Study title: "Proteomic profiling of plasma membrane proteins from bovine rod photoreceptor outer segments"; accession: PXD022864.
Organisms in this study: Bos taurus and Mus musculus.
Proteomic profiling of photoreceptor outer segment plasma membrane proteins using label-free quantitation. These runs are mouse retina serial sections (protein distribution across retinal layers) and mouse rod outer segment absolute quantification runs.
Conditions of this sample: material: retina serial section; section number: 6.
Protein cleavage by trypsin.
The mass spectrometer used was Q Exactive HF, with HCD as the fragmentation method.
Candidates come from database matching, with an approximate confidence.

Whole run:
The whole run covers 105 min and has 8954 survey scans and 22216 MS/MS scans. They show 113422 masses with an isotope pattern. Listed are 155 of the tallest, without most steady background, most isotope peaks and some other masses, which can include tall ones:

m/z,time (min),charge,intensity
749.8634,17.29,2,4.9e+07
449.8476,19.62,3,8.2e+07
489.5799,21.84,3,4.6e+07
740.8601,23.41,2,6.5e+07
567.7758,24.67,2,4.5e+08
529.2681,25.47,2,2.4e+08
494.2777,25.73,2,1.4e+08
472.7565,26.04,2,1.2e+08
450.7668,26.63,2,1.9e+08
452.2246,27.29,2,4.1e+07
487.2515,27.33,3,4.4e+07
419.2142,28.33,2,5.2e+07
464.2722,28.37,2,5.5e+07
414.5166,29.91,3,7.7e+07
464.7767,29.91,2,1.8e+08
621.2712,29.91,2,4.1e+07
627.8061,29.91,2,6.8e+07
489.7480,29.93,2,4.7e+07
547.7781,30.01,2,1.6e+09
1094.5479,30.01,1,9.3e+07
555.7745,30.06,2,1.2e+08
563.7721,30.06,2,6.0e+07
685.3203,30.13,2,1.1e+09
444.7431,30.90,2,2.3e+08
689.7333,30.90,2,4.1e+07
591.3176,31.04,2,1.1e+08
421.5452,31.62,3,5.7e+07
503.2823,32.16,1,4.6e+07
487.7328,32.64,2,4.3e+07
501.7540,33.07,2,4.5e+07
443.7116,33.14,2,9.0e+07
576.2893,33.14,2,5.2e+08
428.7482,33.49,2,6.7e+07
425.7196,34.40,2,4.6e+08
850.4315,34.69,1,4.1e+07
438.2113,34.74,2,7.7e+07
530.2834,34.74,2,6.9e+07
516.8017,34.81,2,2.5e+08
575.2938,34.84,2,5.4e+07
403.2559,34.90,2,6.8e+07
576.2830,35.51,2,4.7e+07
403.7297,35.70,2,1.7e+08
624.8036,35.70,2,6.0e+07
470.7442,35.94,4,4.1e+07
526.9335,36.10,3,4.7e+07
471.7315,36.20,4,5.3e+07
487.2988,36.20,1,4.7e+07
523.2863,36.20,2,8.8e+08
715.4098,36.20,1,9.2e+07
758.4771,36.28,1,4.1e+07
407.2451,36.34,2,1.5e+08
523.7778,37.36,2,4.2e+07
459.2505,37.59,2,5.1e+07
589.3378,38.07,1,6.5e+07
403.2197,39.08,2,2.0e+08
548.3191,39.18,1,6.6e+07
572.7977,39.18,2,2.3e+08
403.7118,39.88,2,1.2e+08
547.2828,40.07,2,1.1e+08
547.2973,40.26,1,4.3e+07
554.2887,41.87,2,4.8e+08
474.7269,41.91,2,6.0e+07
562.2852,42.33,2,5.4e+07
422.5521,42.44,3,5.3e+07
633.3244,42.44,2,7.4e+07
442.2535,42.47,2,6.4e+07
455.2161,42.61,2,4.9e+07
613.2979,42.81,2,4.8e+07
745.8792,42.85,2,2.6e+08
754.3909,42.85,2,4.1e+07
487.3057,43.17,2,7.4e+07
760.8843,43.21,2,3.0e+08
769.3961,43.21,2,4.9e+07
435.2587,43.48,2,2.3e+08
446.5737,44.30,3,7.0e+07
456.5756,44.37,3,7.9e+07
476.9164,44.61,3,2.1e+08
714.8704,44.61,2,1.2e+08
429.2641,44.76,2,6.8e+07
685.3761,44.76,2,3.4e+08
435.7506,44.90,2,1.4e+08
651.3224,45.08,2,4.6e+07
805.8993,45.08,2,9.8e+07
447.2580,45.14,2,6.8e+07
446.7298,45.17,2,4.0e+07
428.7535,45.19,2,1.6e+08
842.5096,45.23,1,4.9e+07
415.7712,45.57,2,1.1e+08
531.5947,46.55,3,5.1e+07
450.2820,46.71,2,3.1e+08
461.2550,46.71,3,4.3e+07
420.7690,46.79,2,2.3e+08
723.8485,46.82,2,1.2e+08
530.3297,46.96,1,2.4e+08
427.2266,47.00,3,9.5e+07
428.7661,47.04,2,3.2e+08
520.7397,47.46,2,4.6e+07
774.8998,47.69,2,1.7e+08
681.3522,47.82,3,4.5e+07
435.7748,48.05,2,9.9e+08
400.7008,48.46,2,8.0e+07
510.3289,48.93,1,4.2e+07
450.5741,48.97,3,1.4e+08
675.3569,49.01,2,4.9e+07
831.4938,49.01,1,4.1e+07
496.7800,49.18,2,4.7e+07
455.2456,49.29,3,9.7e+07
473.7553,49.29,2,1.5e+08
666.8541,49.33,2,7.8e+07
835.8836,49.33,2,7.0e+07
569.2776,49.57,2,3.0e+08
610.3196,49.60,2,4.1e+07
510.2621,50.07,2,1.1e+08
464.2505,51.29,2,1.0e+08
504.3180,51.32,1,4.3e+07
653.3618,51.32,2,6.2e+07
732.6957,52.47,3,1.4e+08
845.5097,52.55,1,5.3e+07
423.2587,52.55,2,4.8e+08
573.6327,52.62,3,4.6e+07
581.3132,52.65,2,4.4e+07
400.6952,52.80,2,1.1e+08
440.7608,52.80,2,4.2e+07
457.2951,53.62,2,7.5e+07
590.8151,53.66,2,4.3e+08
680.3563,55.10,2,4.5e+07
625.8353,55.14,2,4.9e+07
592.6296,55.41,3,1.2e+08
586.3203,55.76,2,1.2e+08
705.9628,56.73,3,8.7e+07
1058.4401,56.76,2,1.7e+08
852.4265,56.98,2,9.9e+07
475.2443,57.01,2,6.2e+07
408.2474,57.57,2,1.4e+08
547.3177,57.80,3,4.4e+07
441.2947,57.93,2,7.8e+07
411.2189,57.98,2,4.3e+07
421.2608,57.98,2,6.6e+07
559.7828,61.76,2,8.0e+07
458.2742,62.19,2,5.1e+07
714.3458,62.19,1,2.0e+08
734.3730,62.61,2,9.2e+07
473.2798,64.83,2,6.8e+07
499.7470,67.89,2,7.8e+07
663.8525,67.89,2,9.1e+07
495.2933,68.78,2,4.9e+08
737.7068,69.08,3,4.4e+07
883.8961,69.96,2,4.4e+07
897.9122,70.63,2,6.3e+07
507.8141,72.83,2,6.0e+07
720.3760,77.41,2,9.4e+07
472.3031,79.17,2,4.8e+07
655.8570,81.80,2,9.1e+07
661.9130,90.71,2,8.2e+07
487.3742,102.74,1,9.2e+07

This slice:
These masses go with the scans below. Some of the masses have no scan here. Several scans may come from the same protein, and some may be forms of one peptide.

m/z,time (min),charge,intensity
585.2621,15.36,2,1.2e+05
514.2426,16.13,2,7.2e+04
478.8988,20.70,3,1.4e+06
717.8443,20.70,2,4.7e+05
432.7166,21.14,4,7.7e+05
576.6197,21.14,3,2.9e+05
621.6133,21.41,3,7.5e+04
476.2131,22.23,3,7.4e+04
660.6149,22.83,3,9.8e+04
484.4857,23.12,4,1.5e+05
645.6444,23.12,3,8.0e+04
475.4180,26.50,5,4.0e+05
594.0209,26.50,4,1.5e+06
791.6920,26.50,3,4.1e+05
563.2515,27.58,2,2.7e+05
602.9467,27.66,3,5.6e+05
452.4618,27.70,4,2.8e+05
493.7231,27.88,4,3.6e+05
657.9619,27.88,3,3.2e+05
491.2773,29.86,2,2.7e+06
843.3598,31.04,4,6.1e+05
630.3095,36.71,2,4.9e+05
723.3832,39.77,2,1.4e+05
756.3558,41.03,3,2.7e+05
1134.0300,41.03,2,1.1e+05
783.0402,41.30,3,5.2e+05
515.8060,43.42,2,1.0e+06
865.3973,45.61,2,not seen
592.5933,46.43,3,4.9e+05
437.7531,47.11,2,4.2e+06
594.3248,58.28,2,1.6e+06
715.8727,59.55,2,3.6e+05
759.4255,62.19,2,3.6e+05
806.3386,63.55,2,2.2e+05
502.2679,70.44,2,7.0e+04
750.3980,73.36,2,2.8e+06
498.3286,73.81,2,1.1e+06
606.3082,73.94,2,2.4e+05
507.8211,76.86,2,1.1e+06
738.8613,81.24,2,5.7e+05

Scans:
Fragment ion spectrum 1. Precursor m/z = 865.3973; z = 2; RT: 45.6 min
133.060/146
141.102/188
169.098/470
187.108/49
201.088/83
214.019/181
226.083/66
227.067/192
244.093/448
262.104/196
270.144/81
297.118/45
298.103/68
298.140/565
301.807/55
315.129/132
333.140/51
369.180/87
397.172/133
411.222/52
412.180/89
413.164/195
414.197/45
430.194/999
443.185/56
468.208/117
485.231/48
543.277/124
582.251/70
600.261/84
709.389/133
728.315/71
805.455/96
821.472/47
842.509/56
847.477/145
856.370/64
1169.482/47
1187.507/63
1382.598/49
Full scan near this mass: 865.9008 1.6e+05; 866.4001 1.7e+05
Ions assigned: 133.06: y1, 262.10: y2, 333.14: y3, 430.19: y4, 543.28: y5, 315.13: b3, 414.20: b4, 485.23: b5, 600.26: b6, 728.32: b7, 856.37: b8, 1187.51: b11, 244.09: y2-H2O, 412.18: y4-H2O, 413.16: y4-NH3, 297.12: b3-H2O, 298.10: b3-NH3, 397.17: b4-NH3, 468.21: b5-NH3, 582.25: b6-H2O, 141.10: internal-PA-CO, 169.10: internal-PA, 201.09: internal-AE, 298.14: internal-PAE, 411.22: internal-ELPA, 443.19: internal-ADQQ
Proposed peptide: QADVADQQTTELPAEN
Probability correct: 0.99
Source protein: Non-histone chromosomal protein HMG-14 (Hmgn1, P18608)

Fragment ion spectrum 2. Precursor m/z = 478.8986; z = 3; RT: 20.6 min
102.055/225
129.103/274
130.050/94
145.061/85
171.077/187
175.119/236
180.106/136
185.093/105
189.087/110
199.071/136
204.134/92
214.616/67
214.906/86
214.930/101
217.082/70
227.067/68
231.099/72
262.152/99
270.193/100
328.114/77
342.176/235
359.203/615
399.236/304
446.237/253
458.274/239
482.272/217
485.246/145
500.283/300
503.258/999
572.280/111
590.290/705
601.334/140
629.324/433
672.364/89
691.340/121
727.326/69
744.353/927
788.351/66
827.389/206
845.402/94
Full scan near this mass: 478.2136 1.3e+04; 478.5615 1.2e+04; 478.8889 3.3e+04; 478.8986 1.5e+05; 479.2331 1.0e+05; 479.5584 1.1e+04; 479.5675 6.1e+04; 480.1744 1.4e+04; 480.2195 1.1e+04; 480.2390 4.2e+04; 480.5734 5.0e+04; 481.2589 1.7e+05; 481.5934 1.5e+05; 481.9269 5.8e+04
Ions assigned: 175.12: y1, 262.15: y2, 359.20: y3, 180.11: y3++, 446.24: y4, 503.26: y5, 590.29: y6, 691.34: y7, 270.19: b2, 399.24: b3, 500.28: b4, 629.32: b5, 744.35: b6, 845.40: b7, 342.18: y3-NH3, 214.62: y4-H2O++, 485.25: y5-H2O, 572.28: y6-H2O, 788.35: y8-H2O, 482.27: b4-H2O, 727.33: b6-NH3, 827.39: b7-H2O, 601.33: a5, 145.06: internal-SG, 171.08: internal-TS-H2O, 185.09: internal-SP, 189.09: internal-TS, 199.07: internal-DT-H2O, 217.08: internal-DT, 231.10: internal-ET, 102.06: immonium E
Proposed peptide: RLETEDTSGSPSR
Probability correct: 0.99
Source protein: Lamin-B2 (Lmnb2, P21619)

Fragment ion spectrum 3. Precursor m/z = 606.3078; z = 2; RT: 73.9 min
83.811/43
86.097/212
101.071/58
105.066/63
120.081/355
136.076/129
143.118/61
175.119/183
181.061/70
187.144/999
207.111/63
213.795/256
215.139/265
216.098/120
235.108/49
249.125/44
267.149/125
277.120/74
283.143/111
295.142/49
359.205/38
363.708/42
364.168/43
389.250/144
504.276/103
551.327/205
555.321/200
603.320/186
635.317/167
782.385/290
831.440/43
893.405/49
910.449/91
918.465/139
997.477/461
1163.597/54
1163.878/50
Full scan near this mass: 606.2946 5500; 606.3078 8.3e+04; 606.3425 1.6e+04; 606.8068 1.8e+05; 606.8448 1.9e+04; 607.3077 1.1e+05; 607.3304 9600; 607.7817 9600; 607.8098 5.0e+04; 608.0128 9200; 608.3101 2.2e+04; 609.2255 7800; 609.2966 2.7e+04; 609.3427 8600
Ions assigned: 175.12: y1, 389.25: y3, 504.28: y4, 635.32: y5, 782.39: y6, 910.45: y7, 997.48: y8, 215.14: b2, 187.14: a2, 216.10: internal-SQ, 86.10: immonium L/I, 101.07: immonium Q, 120.08: immonium F
Proposed peptide: TLSQFMDTLR
Probability correct: 0.99
Source protein: Retinal-specific phospholipid-transporting ATPase ABCA4 (Abca4, O35600)

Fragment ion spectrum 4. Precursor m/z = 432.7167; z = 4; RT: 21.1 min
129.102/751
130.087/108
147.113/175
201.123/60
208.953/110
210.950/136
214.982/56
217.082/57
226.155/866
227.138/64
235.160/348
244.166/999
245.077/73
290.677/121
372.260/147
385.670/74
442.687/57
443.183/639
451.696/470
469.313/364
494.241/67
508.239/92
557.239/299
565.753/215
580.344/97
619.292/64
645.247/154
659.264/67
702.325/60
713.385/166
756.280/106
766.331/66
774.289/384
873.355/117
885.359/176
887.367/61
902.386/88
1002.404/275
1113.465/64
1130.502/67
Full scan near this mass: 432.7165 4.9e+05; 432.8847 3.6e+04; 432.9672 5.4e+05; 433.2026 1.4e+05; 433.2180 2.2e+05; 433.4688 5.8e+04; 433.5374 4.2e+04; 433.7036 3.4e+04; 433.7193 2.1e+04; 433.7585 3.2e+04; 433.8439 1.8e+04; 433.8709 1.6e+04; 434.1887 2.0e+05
Ions assigned: 147.11: y1, 244.17: y2, 372.26: y3, 469.31: y4, 235.16: y4++, 713.39: y6, 902.39: b7, 451.70: b7++, 508.24: b8++, 1130.50: b9, 565.75: b9++, 129.10: y1-H2O, 130.09: y1-NH3, 226.16: y2-H2O, 227.14: y2-NH3, 580.34: y5-H2O, 290.68: y5-H2O++, 385.67: b6-NH3++, 885.36: b7-NH3, 442.69: b7-H2O++, 443.18: b7-NH3++, 1113.47: b9-NH3, 557.24: b9-NH3++, 217.08: internal-ED-CO, 245.08: internal-ED
Proposed peptide: KEEREDDIDEPKPK
Probability correct: 0.99
Source protein: Cell division cycle and apoptosis regulator protein 1 (Ccar1, Q8CH18)

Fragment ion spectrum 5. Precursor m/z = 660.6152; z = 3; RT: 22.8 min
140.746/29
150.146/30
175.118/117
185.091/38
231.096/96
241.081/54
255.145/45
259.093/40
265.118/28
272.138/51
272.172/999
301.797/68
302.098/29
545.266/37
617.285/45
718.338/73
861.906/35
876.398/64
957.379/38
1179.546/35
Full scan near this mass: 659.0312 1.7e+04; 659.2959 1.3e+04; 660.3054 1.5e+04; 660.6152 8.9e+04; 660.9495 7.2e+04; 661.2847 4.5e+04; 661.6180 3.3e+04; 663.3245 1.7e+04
Ions assigned: 175.12: y1, 272.17: y2, 617.29: y5, 718.34: y6, 876.40: y8, 259.09: b2, 255.15: y2-NH3, 241.08: b2-H2O, 957.38: b9-H2O, 231.10: a2, 302.10: internal-ADN[Deamidated]
Proposed peptide: EEADN[Deamidated]SKEAEGTTTEDPR
Probability correct: 0.90
Source protein: Protein MGARP (Mgarp, Q8VI64)

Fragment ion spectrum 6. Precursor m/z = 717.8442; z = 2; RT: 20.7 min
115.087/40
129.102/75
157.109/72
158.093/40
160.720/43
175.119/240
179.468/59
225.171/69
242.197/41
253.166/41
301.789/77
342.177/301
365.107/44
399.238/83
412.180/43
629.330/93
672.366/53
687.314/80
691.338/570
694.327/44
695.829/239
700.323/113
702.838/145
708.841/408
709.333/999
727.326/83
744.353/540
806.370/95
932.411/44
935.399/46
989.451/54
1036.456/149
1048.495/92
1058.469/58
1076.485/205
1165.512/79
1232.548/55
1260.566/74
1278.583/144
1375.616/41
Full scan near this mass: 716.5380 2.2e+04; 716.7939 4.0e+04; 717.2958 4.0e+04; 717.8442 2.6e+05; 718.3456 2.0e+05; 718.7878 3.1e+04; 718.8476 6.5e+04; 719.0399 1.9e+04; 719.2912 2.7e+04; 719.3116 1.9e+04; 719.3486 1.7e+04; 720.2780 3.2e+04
Same neutral mass as scan 2, in a different charge state and at about the same time. Recurring here: scan 2's b3, b5, b6, y1 and y7.
Ions assigned: 175.12: y1, 691.34: y7, 806.37: y8, 935.40: y9, 1036.46: y10, 1165.51: y11, 1278.58: y12, 399.24: b3, 629.33: b5, 744.35: b6, 989.45: b9, 1076.49: b10, 1260.57: b12, 157.11: y1-H2O, 158.09: y1-NH3, 342.18: y3-NH3, 253.17: b2-NH3, 727.33: b6-NH3, 1058.47: b10-H2O, 242.20: a2, 1048.50: a10, 708.84: parent-H2O++, 709.33: parent-NH3++
Proposed peptide: RLETEDTSGSPSR
Probability correct: 0.99
Source protein: Lamin-B2 (Lmnb2, P21619)

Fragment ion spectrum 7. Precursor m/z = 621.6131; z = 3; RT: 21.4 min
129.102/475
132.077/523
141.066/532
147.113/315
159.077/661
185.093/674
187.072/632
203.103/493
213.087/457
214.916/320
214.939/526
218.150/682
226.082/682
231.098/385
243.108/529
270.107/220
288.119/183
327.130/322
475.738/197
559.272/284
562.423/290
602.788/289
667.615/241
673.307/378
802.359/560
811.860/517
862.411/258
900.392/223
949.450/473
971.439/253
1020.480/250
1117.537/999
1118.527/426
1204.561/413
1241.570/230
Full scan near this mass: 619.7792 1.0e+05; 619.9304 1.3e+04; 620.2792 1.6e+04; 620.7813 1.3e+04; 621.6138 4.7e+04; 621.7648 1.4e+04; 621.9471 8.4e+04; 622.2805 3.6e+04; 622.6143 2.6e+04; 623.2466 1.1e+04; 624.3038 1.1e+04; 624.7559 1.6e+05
Ions assigned: 147.11: y1, 218.15: y2, 862.41: y7, 949.45: y8, 1020.48: y9, 1117.54: y10, 559.27: y10++, 1204.56: y11, 602.79: y11++, 187.07: b2, 288.12: b3, 129.10: y1-H2O, 270.11: b3-H2O, 159.08: a2
Proposed peptide: GETENQSPASEEEKEAK
Probability correct: 0.99
Source protein: Non-histone chromosomal protein HMG-14 (Hmgn1, P18608)

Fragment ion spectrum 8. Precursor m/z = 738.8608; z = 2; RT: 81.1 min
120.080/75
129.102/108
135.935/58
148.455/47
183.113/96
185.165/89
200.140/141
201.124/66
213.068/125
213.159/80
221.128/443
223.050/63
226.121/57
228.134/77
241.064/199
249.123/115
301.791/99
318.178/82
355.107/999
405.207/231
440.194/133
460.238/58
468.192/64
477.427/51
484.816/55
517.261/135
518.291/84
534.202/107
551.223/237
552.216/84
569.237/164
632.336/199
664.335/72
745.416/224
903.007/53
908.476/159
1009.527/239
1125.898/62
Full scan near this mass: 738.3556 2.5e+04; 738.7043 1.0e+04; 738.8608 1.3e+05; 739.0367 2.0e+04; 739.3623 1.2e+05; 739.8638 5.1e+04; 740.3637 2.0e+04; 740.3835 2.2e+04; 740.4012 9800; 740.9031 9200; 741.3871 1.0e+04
Ions assigned: 318.18: y3, 405.21: y4, 518.29: y5, 632.34: y6, 745.42: y7, 908.48: y8, 1009.53: y9, 241.06: b2, 355.11: b3, 468.19: b4, 569.24: b5, 129.10: y1-H2O, 223.05: b2-H2O, 551.22: b5-H2O, 552.22: b5-NH3, 213.07: a2, 440.19: a4, 183.11: internal-LS-H2O, 200.14: internal-NL-CO, 201.12: internal-LS, 228.13: internal-NL
Proposed peptide: C[Pyro-carbamidomethyl]PNLTYLNLSGNK
Probability correct: 0.75
Source protein: Acidic leucine-rich nuclear phosphoprotein 32 family member E (Anp32e, P97822), if the peptide is right

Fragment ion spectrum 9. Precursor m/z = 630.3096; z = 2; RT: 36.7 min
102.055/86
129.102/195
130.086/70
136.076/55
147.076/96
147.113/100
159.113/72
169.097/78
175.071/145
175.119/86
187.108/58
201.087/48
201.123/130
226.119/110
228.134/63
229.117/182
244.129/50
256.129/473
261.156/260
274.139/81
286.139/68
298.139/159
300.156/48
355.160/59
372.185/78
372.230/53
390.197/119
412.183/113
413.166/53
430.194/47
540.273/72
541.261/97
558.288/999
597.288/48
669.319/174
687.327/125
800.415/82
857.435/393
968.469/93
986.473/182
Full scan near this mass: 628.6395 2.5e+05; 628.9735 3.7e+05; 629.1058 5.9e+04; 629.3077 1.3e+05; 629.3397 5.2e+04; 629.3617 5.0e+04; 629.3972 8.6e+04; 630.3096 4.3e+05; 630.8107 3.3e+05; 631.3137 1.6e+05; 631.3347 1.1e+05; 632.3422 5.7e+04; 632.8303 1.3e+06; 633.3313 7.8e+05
Ions assigned: 147.11: y1, 261.16: y2, 390.20: y3, 558.29: y5, 687.33: y6, 800.42: y7, 857.44: y8, 986.47: y9, 175.07: b2, 274.14: b3, 129.10: y1-H2O, 130.09: y1-NH3, 244.13: y2-NH3, 372.19: y3-H2O, 540.27: y5-H2O, 541.26: y5-NH3, 669.32: y6-H2O, 968.47: y9-H2O, 256.13: b3-H2O, 147.08: a2, 159.11: internal-SV-CO, 169.10: internal-PA, 187.11: internal-SV, 201.09: internal-AE, 201.12: internal-VE-CO, 229.12: internal-VE, 286.14: internal-VEG, 298.14: internal-EPA, 300.16: internal-EGL, 412.18: internal-PAEN, 102.06: immonium E
Proposed peptide: SSVEGLEPAENK
Probability correct: 0.99
Source protein: Signal recognition particle 14 kDa protein (Srp14, P16254)

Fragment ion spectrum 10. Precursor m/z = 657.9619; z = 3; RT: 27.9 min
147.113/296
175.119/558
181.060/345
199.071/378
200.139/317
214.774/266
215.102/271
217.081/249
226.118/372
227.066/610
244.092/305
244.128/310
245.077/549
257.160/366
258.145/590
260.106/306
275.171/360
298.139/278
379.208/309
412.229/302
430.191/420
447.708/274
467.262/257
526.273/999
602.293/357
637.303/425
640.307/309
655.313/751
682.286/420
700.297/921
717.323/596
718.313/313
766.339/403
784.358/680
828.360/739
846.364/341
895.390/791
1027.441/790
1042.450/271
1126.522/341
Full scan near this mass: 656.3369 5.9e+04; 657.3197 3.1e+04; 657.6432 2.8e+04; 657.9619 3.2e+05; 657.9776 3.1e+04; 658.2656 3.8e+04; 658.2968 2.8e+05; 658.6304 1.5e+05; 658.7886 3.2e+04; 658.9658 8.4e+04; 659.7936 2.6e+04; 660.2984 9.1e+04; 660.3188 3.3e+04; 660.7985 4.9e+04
Ions assigned: 147.11: y1, 275.17: y2, 412.23: y3, 526.27: y5, 655.31: y6, 784.36: y7, 1027.44: y9, 1126.52: y10, 245.08: b2, 718.31: b6, 846.36: b7, 257.16: y2-H2O, 258.15: y2-NH3, 637.30: y6-H2O, 766.34: y7-H2O, 895.39: y8-NH3, 447.71: y8-H2O++, 227.07: b2-H2O, 700.30: b6-H2O, 828.36: b7-H2O, 1042.45: b9-H2O, 217.08: a2, 215.10: internal-DV, 244.09: internal-DQ, 244.13: internal-DK, 260.11: internal-MQ
Proposed peptide: EDVDKMQVDQEEGGHQK
Probability correct: 0.99
Source protein: Heat shock 70 kDa protein 4L (Hspa4l, P48722)

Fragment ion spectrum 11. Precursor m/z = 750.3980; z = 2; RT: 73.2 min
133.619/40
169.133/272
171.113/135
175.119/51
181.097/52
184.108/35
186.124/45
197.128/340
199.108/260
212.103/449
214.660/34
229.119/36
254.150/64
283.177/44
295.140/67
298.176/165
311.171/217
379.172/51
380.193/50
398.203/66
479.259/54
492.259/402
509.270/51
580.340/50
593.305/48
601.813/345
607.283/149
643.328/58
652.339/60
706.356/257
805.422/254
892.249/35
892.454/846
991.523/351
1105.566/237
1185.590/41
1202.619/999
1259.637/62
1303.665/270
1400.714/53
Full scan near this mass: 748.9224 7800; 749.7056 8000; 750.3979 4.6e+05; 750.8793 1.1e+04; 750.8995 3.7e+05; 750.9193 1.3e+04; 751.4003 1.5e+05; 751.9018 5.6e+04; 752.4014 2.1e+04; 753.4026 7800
Ions assigned: 175.12: y1, 1202.62: y9, 601.81: y9++, 1303.67: y10, 652.34: y10++, 1400.71: y11, 197.13: b2, 298.18: b3, 1185.59: y9-NH3, 593.31: y9-NH3++, 643.33: y10-H2O++, 169.13: a2
Proposed peptide: VPTREQEVRETR
Probability correct: 0.25
Source protein: Isoform B3 of Lamin-B2 (Lmnb2, P21619-2), if the peptide is right

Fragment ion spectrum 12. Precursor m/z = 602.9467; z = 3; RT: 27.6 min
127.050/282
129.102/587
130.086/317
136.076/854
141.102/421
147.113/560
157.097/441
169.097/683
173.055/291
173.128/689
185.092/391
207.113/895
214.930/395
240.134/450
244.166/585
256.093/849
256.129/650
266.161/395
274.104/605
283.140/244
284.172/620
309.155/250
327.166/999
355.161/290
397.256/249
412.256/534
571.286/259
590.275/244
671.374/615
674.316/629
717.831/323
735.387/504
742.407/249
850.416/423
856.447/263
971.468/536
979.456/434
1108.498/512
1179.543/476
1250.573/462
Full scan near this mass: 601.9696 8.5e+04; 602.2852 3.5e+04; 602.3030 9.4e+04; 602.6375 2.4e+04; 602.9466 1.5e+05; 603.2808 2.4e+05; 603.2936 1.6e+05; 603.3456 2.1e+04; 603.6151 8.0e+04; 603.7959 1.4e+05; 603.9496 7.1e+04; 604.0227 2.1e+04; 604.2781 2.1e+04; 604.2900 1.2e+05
Ions assigned: 147.11: y1, 284.17: y2, 397.26: y3, 735.39: y7, 850.42: y8, 979.46: y9, 1108.50: y10, 1179.54: y11, 590.28: y11++, 1250.57: y12, 674.32: y13++, 717.83: y14++, 173.06: b2, 274.10: b3, 129.10: y1-H2O, 130.09: y1-NH3, 266.16: y2-H2O, 256.09: b3-H2O, 355.16: b4-H2O, 141.10: internal-PA-CO, 157.10: internal-SP-CO, 169.10: internal-PA, 185.09: internal-SP, 240.13: internal-PAA, 256.13: internal-SPA, 327.17: internal-SPAA
Proposed peptide: GDTVSPAAEEDSGGHIHK
Probability correct: 0.99
Source protein: Ribosomal RNA processing protein 1 homolog B (Rrp1b, Q91YK2)

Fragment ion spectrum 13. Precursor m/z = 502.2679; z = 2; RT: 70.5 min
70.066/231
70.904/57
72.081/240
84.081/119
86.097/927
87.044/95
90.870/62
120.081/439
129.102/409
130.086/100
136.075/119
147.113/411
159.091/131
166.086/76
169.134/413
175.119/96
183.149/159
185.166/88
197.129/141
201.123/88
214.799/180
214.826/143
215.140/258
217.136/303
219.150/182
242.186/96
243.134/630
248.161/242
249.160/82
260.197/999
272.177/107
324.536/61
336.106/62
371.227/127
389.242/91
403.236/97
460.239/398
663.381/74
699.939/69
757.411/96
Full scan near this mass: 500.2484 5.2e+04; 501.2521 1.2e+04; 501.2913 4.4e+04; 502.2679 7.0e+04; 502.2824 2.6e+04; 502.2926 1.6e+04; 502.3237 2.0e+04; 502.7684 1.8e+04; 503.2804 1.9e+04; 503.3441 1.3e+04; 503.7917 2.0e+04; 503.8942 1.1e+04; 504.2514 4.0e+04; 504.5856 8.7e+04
Ions assigned: none
Proposed peptide: no reliable match

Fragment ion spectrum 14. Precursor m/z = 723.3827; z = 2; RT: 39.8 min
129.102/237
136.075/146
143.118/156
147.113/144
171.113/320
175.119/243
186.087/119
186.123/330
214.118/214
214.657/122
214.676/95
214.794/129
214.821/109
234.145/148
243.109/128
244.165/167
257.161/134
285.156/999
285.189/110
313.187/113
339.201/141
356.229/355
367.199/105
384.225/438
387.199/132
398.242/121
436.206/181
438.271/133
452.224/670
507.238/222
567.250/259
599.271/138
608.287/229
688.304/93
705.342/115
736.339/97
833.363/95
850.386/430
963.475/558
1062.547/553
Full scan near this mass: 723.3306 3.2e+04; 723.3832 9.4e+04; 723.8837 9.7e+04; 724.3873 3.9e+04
Ions assigned: 147.11: y1, 234.15: y2, 436.21: y4, 507.24: y5, 608.29: y6, 736.34: y7, 850.39: y8, 963.48: y9, 1062.55: y10, 171.11: b2, 285.16: b3, 384.23: b4, 129.10: y1-H2O, 833.36: y8-NH3, 367.20: b4-NH3, 143.12: a2, 257.16: a3, 356.23: a4, 186.09: internal-AN, 186.12: internal-NV-CO, 214.12: internal-NV, 243.11: internal-NQ, 313.19: internal-NVV
Proposed peptide: VANVVINQTASDSK
Probability correct: 0.99
Source protein: B-TFIID TATA-box binding protein associated factor 1 (Btaf1, E9QAE3)

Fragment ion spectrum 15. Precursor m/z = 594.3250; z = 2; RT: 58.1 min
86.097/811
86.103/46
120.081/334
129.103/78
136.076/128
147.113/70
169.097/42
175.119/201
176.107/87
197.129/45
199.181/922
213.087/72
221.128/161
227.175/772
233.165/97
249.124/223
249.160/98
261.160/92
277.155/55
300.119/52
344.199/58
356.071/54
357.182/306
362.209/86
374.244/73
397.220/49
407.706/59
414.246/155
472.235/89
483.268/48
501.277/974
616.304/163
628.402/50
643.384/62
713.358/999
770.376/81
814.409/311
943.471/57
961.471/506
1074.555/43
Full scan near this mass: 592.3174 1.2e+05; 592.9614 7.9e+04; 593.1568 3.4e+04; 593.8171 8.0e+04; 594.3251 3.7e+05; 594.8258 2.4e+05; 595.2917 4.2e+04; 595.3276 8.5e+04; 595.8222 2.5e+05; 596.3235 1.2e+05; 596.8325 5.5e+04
Ions assigned: 175.12: y1, 414.25: y4, 501.28: y5, 616.30: y6, 713.36: y7, 357.18: y7++, 814.41: y8, 407.71: y8++, 961.47: y9, 1074.56: y10, 227.18: b2, 374.24: b3, 397.22: y4-NH3, 483.27: y5-H2O, 943.47: y9-H2O, 472.24: y9-H2O++, 199.18: a2, 169.10: internal-PA, 213.09: internal-PD, 221.13: internal-FT-CO, 233.17: internal-LF-CO, 249.12: internal-FT, 261.16: internal-LF, 300.12: internal-PDS, 344.20: internal-LFT-H2O, 362.21: internal-LFT, 86.10: immonium L/I, 120.08: immonium F
Proposed peptide: ILFTPDSPAAR
Probability correct: 0.99
Source protein: Retinal-specific phospholipid-transporting ATPase ABCA4 (Abca4, O35600)

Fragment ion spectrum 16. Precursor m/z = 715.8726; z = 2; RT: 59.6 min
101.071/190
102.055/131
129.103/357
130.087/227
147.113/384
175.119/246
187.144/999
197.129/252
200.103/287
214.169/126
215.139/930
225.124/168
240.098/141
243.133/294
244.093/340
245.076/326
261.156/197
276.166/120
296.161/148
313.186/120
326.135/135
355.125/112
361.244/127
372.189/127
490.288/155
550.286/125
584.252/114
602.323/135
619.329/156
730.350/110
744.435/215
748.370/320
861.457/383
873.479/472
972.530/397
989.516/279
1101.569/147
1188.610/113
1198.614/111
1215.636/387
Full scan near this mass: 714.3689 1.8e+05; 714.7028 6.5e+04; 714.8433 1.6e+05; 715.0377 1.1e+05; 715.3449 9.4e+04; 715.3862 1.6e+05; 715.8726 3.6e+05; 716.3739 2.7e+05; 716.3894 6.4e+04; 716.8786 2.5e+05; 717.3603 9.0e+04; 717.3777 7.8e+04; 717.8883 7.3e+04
Ions assigned: 147.11: y1, 361.24: y3, 490.29: y4, 619.33: y5, 748.37: y6, 861.46: y7, 989.52: y8, 1188.61: y10, 243.13: b2, 129.10: y1-H2O, 130.09: y1-NH3, 550.29: y9-H2O++, 225.12: b2-H2O, 296.16: b3-H2O, 102.06: a1, 215.14: a2, 200.10: internal-AQ, 313.19: internal-LAQ, 101.07: immonium Q
Proposed peptide: ELAQQIEEETIK
Probability correct: 0.99
Source protein: Probable ATP-dependent RNA helicase DDX23 (Ddx23, D3Z0M9)

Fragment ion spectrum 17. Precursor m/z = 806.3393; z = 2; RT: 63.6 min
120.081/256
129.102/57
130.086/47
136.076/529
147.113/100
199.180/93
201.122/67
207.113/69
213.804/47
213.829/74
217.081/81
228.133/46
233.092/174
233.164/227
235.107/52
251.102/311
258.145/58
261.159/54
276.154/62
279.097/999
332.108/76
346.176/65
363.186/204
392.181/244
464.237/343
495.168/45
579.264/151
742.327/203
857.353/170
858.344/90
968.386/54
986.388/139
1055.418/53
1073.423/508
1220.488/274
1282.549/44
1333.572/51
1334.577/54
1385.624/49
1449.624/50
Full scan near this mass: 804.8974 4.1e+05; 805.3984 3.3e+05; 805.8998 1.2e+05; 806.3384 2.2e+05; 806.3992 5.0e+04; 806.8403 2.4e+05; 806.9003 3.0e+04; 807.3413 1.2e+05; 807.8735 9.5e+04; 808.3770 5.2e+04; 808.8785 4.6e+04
Ions assigned: 147.11: y1, 276.15: y2, 363.19: y3, 464.24: y4, 579.26: y5, 742.33: y6, 857.35: y7, 986.39: y8, 1073.42: y9, 1220.49: y10, 1333.57: y11, 279.10: b2, 392.18: b3, 129.10: y1-H2O, 130.09: y1-NH3, 258.15: y2-H2O, 968.39: y8-H2O, 1055.42: y9-H2O, 251.10: a2, 207.11: internal-FS-CO, 217.08: internal-SE, 233.16: internal-LF-CO, 235.11: internal-FS, 261.16: internal-LF, 332.11: internal-SED, 495.17: internal-SEDY, 120.08: immonium F, 136.08: immonium Y, 1334.58: y11 isotope
Proposed peptide: YDLFSEDYDTSEK
Probability correct: 0.99
Source protein: Synaptojanin-1 (Synj1, Q8CHC4)

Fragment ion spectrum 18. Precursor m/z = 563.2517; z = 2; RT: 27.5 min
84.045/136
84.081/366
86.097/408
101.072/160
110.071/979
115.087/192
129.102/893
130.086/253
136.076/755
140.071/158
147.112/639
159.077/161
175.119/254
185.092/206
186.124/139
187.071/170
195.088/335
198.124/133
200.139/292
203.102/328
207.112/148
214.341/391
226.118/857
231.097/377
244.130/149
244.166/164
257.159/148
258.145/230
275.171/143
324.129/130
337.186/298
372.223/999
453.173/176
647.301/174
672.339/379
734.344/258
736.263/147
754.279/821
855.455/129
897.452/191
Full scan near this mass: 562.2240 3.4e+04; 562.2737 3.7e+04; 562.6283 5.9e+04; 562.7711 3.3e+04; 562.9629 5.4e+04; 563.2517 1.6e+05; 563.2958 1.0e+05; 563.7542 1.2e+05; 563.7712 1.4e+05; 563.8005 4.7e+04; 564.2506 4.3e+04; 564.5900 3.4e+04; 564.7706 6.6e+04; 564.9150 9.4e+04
Ions assigned: 147.11: y1, 275.17: y2, 372.22: y3, 244.13: y4++, 195.09: b2, 324.13: b3, 453.17: b4, 754.28: b6, 129.10: y1-H2O, 130.09: y1-NH3, 257.16: y2-H2O, 258.15: y2-NH3, 736.26: b6-H2O, 84.05: immonium E-H2O, 84.08: immonium K-NH3, 101.07: immonium Q, 110.07: immonium H
Proposed peptide: HGEEWDPQK
Probability correct: 0.99
Source protein: Sperm-associated antigen 7 (Spag7, Q7TNE3)

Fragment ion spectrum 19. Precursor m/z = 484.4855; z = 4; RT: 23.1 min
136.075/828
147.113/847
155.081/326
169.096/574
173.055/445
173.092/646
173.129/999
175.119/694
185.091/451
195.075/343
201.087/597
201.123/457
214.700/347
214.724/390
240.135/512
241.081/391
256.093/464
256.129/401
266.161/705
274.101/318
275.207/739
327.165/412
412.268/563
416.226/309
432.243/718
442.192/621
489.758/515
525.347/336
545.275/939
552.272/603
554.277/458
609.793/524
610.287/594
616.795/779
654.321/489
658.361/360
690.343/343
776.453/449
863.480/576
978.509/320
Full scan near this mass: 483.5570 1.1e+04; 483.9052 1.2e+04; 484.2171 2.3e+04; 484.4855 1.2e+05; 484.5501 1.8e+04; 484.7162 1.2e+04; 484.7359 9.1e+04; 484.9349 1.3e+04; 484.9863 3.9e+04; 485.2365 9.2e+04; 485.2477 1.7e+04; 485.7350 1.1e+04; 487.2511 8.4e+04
Against scan 12, the neutral mass is about 128.09 Da heavier. Recurring here: that scan's b2, b3 and y1. Moved by the same mass, divided by the ion's charge: that scan's y2 to 412.27 (y3 here), y3 to 525.35 (y4 here), y7 to 863.48 (y8 here), y8 to 978.51 (y9 here), y11++ to 654.32 (y12++ here).
Ions assigned: 147.11: y1, 275.21: y2, 412.27: y3, 525.35: y4, 776.45: y7, 863.48: y8, 432.24: y8++, 978.51: y9, 489.76: y9++, 554.28: y10++, 654.32: y12++, 173.06: b2, 274.10: b3, 545.28: y10-H2O++, 609.79: y11-H2O++, 256.09: b3-H2O, 442.19: b5-H2O, 610.29: b7-H2O, 169.10: internal-PA, 173.09: internal-AE-CO, 173.13: internal-TV-CO, 185.09: internal-SP, 201.09: internal-AE, 201.12: internal-TV, 240.14: internal-PAA, 256.13: internal-SPA, 266.16: internal-HK, 327.17: internal-SPAA
Proposed peptide: GDTVSPAAEEDSGGHIHKK
Probability correct: 0.99
Source protein: Ribosomal RNA processing protein 1 homolog B (Rrp1b, Q91YK2)

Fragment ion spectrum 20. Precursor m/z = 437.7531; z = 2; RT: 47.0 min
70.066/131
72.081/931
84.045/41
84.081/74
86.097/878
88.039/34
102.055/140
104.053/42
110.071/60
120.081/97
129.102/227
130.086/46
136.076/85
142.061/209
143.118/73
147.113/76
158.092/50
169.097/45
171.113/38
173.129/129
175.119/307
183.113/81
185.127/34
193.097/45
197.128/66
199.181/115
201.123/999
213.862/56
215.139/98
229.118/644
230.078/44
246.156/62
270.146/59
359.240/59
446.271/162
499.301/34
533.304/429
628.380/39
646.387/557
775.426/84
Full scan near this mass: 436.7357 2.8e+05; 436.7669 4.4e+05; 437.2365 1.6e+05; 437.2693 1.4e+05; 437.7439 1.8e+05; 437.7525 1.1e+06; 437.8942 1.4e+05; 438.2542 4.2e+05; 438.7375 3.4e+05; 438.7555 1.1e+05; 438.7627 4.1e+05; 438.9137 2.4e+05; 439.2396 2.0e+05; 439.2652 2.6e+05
Ions assigned: 175.12: y1, 246.16: y2, 359.24: y3, 446.27: y4, 533.30: y5, 646.39: y6, 775.43: y7, 229.12: b2, 158.09: y1-NH3, 628.38: y6-H2O, 201.12: a2, 185.13: internal-LA, 72.08: immonium V, 84.05: immonium E-H2O, 86.10: immonium L/I, 102.06: immonium E
Proposed peptide: VELSSLAR
Probability correct: 0.99
Source protein: Acidic leucine-rich nuclear phosphoprotein 32 family member E (Anp32e, P97822)

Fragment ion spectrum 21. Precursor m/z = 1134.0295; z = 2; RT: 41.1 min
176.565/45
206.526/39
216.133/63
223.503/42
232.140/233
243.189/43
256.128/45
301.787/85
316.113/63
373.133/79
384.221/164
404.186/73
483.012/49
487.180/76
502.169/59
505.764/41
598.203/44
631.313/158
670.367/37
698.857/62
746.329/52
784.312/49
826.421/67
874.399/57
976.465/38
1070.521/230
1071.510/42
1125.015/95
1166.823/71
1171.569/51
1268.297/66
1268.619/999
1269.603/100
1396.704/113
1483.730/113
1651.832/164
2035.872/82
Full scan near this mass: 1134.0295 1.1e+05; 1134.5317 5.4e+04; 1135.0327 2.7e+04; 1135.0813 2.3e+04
Ions assigned: 232.14: y2, 404.19: y4, 631.31: y6, 746.33: y7, 874.40: y8, 1070.52: y10, 1171.57: y11, 1268.62: y12, 1396.70: y13, 698.86: y13++, 1483.73: y14, 1651.83: y16, 826.42: y16++, 976.47: y19++, 316.11: b3, 373.13: b4, 502.17: b5, 784.31: b8, 598.20: b6-H2O, 1125.02: parent-H2O++, 216.13: internal-SK, 256.13: internal-PAS, 384.22: internal-PASK
Proposed peptide: [Acetyl]-SGEGENPASKPTPVQDVQGDGR
Probability correct: 0.99
Source protein: Platelet-activating factor acetylhydrolase IB subunit alpha1 (Pafah1b3, Q61205)

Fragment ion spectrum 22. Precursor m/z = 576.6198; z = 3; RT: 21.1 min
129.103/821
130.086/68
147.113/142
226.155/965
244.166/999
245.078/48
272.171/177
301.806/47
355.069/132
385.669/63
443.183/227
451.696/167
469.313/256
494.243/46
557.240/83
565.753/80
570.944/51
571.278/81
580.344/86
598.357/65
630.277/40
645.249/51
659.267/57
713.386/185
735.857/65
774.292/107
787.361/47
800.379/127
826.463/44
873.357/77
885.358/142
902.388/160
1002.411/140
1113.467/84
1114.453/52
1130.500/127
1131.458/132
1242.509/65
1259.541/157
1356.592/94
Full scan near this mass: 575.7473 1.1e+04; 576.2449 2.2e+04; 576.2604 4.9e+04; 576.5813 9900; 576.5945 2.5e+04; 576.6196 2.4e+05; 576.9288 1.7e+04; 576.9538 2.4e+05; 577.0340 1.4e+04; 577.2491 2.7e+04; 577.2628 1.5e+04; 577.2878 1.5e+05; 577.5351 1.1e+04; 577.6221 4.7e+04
Same neutral mass as scan 4, in a different charge state and at about the same time. The peaks in common include scan 4's b7, b7++, b9, b9++, y1, y2, y4 and y6.
Ions assigned: 147.11: y1, 244.17: y2, 469.31: y4, 598.36: y5, 713.39: y6, 826.46: y7, 735.86: y12++, 800.38: y13++, 787.36: b6, 902.39: b7, 451.70: b7++, 1130.50: b9, 565.75: b9++, 1259.54: b10, 630.28: b10++, 1356.59: b11, 129.10: y1-H2O, 130.09: y1-NH3, 226.16: y2-H2O, 580.34: y5-H2O, 385.67: b6-NH3++, 885.36: b7-NH3, 443.18: b7-NH3++, 1113.47: b9-NH3, 557.24: b9-NH3++, 1242.51: b10-NH3, 570.94: parent-NH3+++, 245.08: internal-ED, 571.28: parent-NH3+++ isotope
Proposed peptide: KEEREDDIDEPKPK
Probability correct: 0.99
Source protein: Cell division cycle and apoptosis regulator protein 1 (Ccar1, Q8CH18)

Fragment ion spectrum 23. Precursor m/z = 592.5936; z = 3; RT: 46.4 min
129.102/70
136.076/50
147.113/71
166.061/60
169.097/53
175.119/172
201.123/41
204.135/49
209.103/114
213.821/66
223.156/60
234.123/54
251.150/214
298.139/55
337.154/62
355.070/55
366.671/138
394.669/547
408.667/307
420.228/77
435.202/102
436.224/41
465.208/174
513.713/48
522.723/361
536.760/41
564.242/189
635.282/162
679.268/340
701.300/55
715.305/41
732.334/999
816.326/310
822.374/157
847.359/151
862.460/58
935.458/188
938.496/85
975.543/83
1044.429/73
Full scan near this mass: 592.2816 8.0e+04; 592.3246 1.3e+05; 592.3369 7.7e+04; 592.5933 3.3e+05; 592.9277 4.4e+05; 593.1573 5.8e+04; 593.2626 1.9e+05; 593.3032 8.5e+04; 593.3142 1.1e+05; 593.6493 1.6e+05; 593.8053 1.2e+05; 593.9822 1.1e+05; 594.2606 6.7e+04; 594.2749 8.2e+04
Ions assigned: 175.12: y1, 435.20: y3, 635.28: y5, 732.33: y6, 366.67: y6++, 847.36: y7, 564.24: b4, 679.27: b5, 816.33: b6, 408.67: b6++, 465.21: b7++, 1044.43: b8, 522.72: b8++, 715.31: y6-NH3, 513.71: b8-H2O++, 169.10: internal-PA, 223.16: internal-HL-CO, 251.15: internal-HL, 298.14: internal-PAE, 136.08: immonium Y
Proposed peptide: DERYDHLDPAEMER
Probability correct: 0.99
Source protein: Heat shock 70 kDa protein 4L (Hspa4l, P48722)

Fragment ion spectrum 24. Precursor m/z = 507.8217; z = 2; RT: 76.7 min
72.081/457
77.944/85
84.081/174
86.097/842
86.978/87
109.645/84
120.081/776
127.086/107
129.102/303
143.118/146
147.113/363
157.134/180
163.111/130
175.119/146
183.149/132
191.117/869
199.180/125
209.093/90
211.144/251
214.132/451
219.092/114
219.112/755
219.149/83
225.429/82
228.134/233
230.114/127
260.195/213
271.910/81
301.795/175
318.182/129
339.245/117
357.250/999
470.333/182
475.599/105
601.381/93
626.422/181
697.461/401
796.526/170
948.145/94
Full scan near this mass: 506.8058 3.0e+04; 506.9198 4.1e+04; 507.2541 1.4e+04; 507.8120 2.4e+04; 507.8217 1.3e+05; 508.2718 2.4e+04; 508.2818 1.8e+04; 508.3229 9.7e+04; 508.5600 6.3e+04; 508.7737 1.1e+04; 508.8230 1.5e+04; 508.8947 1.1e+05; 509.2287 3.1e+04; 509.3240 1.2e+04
Ions assigned: 147.11: y1, 260.20: y2, 357.25: y3, 470.33: y4, 626.42: y6, 697.46: y7, 796.53: y8, 219.11: b2, 318.18: b3, 129.10: y1-H2O, 191.12: a2, 183.15: internal-LP-CO, 211.14: internal-LP, 228.13: internal-VAG, 72.08: immonium V, 84.08: immonium K-NH3, 86.10: immonium L/I, 120.08: immonium F
Proposed peptide: AFVAGVLPLK
Probability correct: 0.99
Source protein: RNA 3'-terminal phosphate cyclase (RtcA, Q9D7H3)

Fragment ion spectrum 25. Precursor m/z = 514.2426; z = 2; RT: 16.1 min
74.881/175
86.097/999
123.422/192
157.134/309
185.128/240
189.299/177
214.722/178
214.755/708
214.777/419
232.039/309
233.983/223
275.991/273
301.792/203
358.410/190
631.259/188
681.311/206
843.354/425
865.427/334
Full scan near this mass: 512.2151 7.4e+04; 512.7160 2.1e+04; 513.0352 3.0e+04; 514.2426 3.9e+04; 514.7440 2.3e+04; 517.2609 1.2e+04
Ions assigned: none
Proposed peptide: unidentified

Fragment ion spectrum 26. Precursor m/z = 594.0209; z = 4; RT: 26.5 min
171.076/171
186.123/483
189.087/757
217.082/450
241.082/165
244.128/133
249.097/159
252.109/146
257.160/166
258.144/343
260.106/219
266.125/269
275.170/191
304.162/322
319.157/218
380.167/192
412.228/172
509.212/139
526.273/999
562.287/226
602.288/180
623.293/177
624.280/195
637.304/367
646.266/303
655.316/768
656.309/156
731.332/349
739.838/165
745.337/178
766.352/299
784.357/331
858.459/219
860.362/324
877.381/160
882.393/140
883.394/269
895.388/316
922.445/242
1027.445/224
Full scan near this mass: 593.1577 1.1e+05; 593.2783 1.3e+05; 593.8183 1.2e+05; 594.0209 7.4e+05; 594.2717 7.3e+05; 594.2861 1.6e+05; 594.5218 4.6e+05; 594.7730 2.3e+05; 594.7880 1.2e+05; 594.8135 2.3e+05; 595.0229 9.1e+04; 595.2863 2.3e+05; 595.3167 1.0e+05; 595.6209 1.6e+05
Relative to scan 10, this peptide measures about 401.19 Da heavier. Shared peaks include scan 10's y2, y3, y5, y6, y7 and y9. Shifted by that mass: scan 10's b2 to 646.27 (b6 here).
Ions assigned: 275.17: y2, 412.23: y3, 526.27: y5, 655.32: y6, 784.36: y7, 1027.45: y9, 217.08: b2, 266.13: b5++, 646.27: b6, 745.34: b7, 860.36: b8, 624.28: b11++, 731.33: b13++, 257.16: y2-H2O, 258.14: y2-NH3, 637.30: y6-H2O, 319.16: y6-H2O++, 766.35: y7-H2O, 895.39: y8-NH3, 189.09: a2, 186.12: internal-GK, 244.13: internal-DK, 252.11: internal-GGH, 260.11: internal-MQ, 380.17: internal-GGHQ
Proposed peptide: SEGKEDVDKMQVDQEEGGHQK
Probability correct: 0.99
Source protein: Heat shock 70 kDa protein 4L (Hspa4l, P48722)

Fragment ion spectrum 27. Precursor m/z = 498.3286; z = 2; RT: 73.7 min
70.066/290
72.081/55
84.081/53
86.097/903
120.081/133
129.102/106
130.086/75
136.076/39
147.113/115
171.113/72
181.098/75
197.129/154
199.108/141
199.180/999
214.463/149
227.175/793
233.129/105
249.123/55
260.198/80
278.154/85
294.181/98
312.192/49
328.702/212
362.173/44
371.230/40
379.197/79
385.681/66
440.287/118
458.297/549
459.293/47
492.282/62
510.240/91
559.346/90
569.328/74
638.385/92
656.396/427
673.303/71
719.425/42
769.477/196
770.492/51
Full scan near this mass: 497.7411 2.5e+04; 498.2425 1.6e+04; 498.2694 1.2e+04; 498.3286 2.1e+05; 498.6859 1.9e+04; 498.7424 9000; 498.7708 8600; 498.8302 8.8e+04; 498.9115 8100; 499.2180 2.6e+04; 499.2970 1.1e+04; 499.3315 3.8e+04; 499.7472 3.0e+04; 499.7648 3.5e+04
Ions assigned: 147.11: y1, 260.20: y2, 458.30: y4, 559.35: y5, 656.40: y6, 328.70: y6++, 769.48: y7, 227.18: b2, 129.10: y1-H2O, 130.09: y1-NH3, 440.29: y4-H2O, 638.39: y6-H2O, 199.18: a2, 171.11: internal-PT-CO, 181.10: internal-PT-H2O, 199.11: internal-PT, 294.18: internal-LPT-H2O, 312.19: internal-LPT, 70.07: immonium P, 84.08: immonium K-NH3, 86.10: immonium L/I
Proposed peptide: LLLPTPTIK
Probability correct: 0.99
Source protein: Cell division cycle and apoptosis regulator protein 1 (Ccar1, Q8CH18)

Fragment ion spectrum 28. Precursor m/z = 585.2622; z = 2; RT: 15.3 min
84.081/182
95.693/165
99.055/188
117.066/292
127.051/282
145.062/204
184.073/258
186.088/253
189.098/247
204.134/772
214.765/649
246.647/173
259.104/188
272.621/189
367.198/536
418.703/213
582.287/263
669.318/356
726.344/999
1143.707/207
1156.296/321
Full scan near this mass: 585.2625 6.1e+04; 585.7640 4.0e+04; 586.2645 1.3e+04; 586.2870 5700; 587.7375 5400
Ions assigned: 204.13: y2, 367.20: y3, 582.29: y5, 669.32: y6, 726.34: y7, 145.06: b2, 259.10: b4, 418.70: y8-H2O++, 127.05: b2-H2O, 184.07: b3-H2O, 117.07: a2, 186.09: internal-GQ, 84.08: immonium K-NH3
Proposed peptide: GSGGGQGSTNYGK
Probability correct: 0.99
Source protein: Heterogeneous nuclear ribonucleoprotein A/B (Hnrnpab, Q99020)

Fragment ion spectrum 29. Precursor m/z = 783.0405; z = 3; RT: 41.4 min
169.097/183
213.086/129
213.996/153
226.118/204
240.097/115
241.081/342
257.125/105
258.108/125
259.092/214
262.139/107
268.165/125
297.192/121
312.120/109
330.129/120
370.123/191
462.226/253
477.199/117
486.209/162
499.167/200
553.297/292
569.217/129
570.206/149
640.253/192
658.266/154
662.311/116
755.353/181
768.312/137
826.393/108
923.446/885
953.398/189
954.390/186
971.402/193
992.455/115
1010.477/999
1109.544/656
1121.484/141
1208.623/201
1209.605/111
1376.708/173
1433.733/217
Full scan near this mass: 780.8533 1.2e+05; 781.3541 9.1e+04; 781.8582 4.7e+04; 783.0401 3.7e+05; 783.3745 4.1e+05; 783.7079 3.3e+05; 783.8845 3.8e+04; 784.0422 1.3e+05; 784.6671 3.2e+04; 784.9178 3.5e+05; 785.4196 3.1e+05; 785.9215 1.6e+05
Ions assigned: 262.14: y2, 553.30: y4, 755.35: y6, 826.39: y7, 923.45: y8, 462.23: y8++, 1010.48: y9, 1109.54: y10, 1208.62: y11, 1376.71: y13, 1433.73: y14, 258.11: b2, 658.27: b6, 971.40: b9, 240.10: b2-H2O, 241.08: b2-NH3, 370.12: b3-NH3, 499.17: b4-NH3, 569.22: b5-H2O, 570.21: b5-NH3, 640.25: b6-H2O, 768.31: b7-H2O, 953.40: b9-H2O, 1121.48: b11-H2O, 169.10: internal-PA, 226.12: internal-GPA, 257.13: internal-QQ, 259.09: internal-EE, 268.17: internal-PAV, 312.12: internal-EEA-H2O, 330.13: internal-EEA, 662.31: internal-PASDYK
Proposed peptide: QEEEAAQQGPAVVSPASDYKDK
Probability correct: 0.99
Source protein: Sperm-associated antigen 7 (Spag7, Q7TNE3)

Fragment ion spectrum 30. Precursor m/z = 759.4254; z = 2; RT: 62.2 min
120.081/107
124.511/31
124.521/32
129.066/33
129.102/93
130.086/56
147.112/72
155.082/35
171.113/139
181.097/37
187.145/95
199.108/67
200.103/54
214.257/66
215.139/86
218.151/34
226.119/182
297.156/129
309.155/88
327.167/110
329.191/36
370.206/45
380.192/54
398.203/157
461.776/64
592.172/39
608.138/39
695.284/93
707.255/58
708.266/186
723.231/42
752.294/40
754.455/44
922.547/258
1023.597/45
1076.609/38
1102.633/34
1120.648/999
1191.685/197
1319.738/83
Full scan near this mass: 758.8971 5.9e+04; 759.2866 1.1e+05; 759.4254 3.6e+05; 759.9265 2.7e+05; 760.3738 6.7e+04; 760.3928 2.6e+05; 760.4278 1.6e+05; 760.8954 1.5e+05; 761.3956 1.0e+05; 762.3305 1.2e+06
Ions assigned: 329.19: y3, 754.46: y7, 922.55: y9, 461.78: y9++, 1023.60: y10, 1120.65: y11, 1191.69: y12, 1319.74: y13, 199.11: b2, 327.17: b3, 398.20: b4, 1102.63: y11-H2O, 181.10: b2-H2O, 309.16: b3-H2O, 380.19: b4-H2O, 171.11: a2, 370.21: a4, 155.08: internal-GP, 200.10: internal-QA, 226.12: internal-PQ, 297.16: internal-PQA
Proposed peptide: TPQAPTPANLVVGPR
Probability correct: 0.99
Source protein: Serine/arginine repetitive matrix protein 2 (Srrm2, Q8BTI8)

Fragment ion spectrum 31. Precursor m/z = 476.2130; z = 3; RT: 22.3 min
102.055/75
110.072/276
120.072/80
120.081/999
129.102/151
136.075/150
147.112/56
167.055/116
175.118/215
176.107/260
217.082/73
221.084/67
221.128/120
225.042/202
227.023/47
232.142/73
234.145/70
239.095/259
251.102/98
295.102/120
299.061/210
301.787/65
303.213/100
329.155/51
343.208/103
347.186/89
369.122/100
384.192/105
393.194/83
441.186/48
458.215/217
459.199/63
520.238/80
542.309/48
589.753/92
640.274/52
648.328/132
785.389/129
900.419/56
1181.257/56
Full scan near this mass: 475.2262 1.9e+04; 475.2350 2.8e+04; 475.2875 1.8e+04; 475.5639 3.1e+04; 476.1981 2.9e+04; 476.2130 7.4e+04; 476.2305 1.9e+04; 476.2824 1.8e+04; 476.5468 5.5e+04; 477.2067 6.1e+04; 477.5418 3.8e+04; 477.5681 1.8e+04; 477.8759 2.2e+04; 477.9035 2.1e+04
Ions assigned: 147.11: y1, 303.21: y2, 648.33: y5, 785.39: y6, 393.19: y6++, 900.42: y7, 589.75: y9++, 640.27: y10++, 129.10: y1-H2O, 384.19: y6-H2O++, 221.13: a2, 217.08: internal-TD, 102.06: immonium E, 110.07: immonium H, 120.08: immonium F, 136.08: immonium Y
Proposed peptide: FTDYDHTEDRK
Probability correct: 0.99
Source protein: ATPase family, AAA domain containing 2B (Atad2b, E9Q166)

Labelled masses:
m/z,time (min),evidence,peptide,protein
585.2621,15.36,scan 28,GSGGGQGSTNYGK,Hnrnpab
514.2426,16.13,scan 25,not assigned,-
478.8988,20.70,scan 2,RLETEDTSGSPSR,Lmnb2
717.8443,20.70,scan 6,RLETEDTSGSPSR,Lmnb2
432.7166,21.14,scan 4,KEEREDDIDEPKPK,Ccar1
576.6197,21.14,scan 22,KEEREDDIDEPKPK,Ccar1
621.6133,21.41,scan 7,GETENQSPASEEEKEAK,Hmgn1
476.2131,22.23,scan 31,FTDYDHTEDRK,Atad2b
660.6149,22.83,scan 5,EEADN[Deamidated]SKEAEGTTTEDPR,Mgarp
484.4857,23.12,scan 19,GDTVSPAAEEDSGGHIHKK,Rrp1b
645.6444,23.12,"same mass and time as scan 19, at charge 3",GDTVSPAAEEDSGGHIHKK,Rrp1b
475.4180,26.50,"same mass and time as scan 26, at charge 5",SEGKEDVDKMQVDQEEGGHQK,Hspa4l
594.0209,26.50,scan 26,SEGKEDVDKMQVDQEEGGHQK,Hspa4l
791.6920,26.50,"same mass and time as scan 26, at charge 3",SEGKEDVDKMQVDQEEGGHQK,Hspa4l
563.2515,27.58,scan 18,HGEEWDPQK,Spag7
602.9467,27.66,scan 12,GDTVSPAAEEDSGGHIHK,Rrp1b
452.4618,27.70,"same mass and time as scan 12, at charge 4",GDTVSPAAEEDSGGHIHK,Rrp1b
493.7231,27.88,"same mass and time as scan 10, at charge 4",EDVDKMQVDQEEGGHQK,Hspa4l
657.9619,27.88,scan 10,EDVDKMQVDQEEGGHQK,Hspa4l
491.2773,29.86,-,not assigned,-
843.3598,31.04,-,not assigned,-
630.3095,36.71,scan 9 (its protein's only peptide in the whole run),SSVEGLEPAENK,Srp14 (rests on one peptide)
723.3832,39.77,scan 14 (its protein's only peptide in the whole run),VANVVINQTASDSK,Btaf1 (rests on one peptide)
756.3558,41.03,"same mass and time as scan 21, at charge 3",[Acetyl]-SGEGENPASKPTPVQDVQGDGR,Pafah1b3
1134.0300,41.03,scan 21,[Acetyl]-SGEGENPASKPTPVQDVQGDGR,Pafah1b3
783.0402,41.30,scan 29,QEEEAAQQGPAVVSPASDYKDK,Spag7
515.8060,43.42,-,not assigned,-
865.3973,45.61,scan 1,QADVADQQTTELPAEN,Hmgn1
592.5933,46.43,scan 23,DERYDHLDPAEMER,Hspa4l
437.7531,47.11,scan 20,VELSSLAR,Anp32e
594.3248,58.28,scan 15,ILFTPDSPAAR,Abca4
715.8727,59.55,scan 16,ELAQQIEEETIK,Ddx23
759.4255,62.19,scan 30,TPQAPTPANLVVGPR,Srrm2
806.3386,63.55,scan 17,YDLFSEDYDTSEK,Synj1
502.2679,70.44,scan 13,not assigned,-
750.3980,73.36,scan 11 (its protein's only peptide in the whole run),VPTREQEVRETR (only a guess),"Lmnb2, if the peptide is right (rests on one peptide)"
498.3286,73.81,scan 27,LLLPTPTIK,Ccar1
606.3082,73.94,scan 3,TLSQFMDTLR,Abca4
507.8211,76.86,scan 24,AFVAGVLPLK,RtcA
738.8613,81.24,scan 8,C[Pyro-carbamidomethyl]PNLTYLNLSGNK (uncertain),"Anp32e, if the peptide is right"

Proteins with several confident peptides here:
- Scans 1 and 7: 2 peptides of Non-histone chromosomal protein HMG-14 (Hmgn1, P18608). These scans cover residues 62-94 of its 96 residues.
- Scans 3 and 15: 2 peptides of Retinal-specific phospholipid-transporting ATPase ABCA4 (Abca4, O35600). These scans cover residues 131-140 and 398-408 of its 2310 residues.
- Scans 4, 22 and 27: 2 peptides of Cell division cycle and apoptosis regulator protein 1 (Ccar1, Q8CH18). These scans cover residues 812-825 and 1000-1008 of its 1146 residues.
- Scans 10, 23 and 26: 3 peptides of Heat shock 70 kDa protein 4L (Hspa4l, P48722). These scans cover residues 519-539 and 723-736 of its 838 residues.
- Scans 12 and 19: 2 peptides of Ribosomal RNA processing protein 1 homolog B (Rrp1b, Q91YK2). These scans cover residues 359-377 of its 724 residues.
- Scans 18 and 29: 2 peptides of Sperm-associated antigen 7 (Spag7, Q7TNE3). These scans cover residues 123-131 and 145-166 of its 227 residues.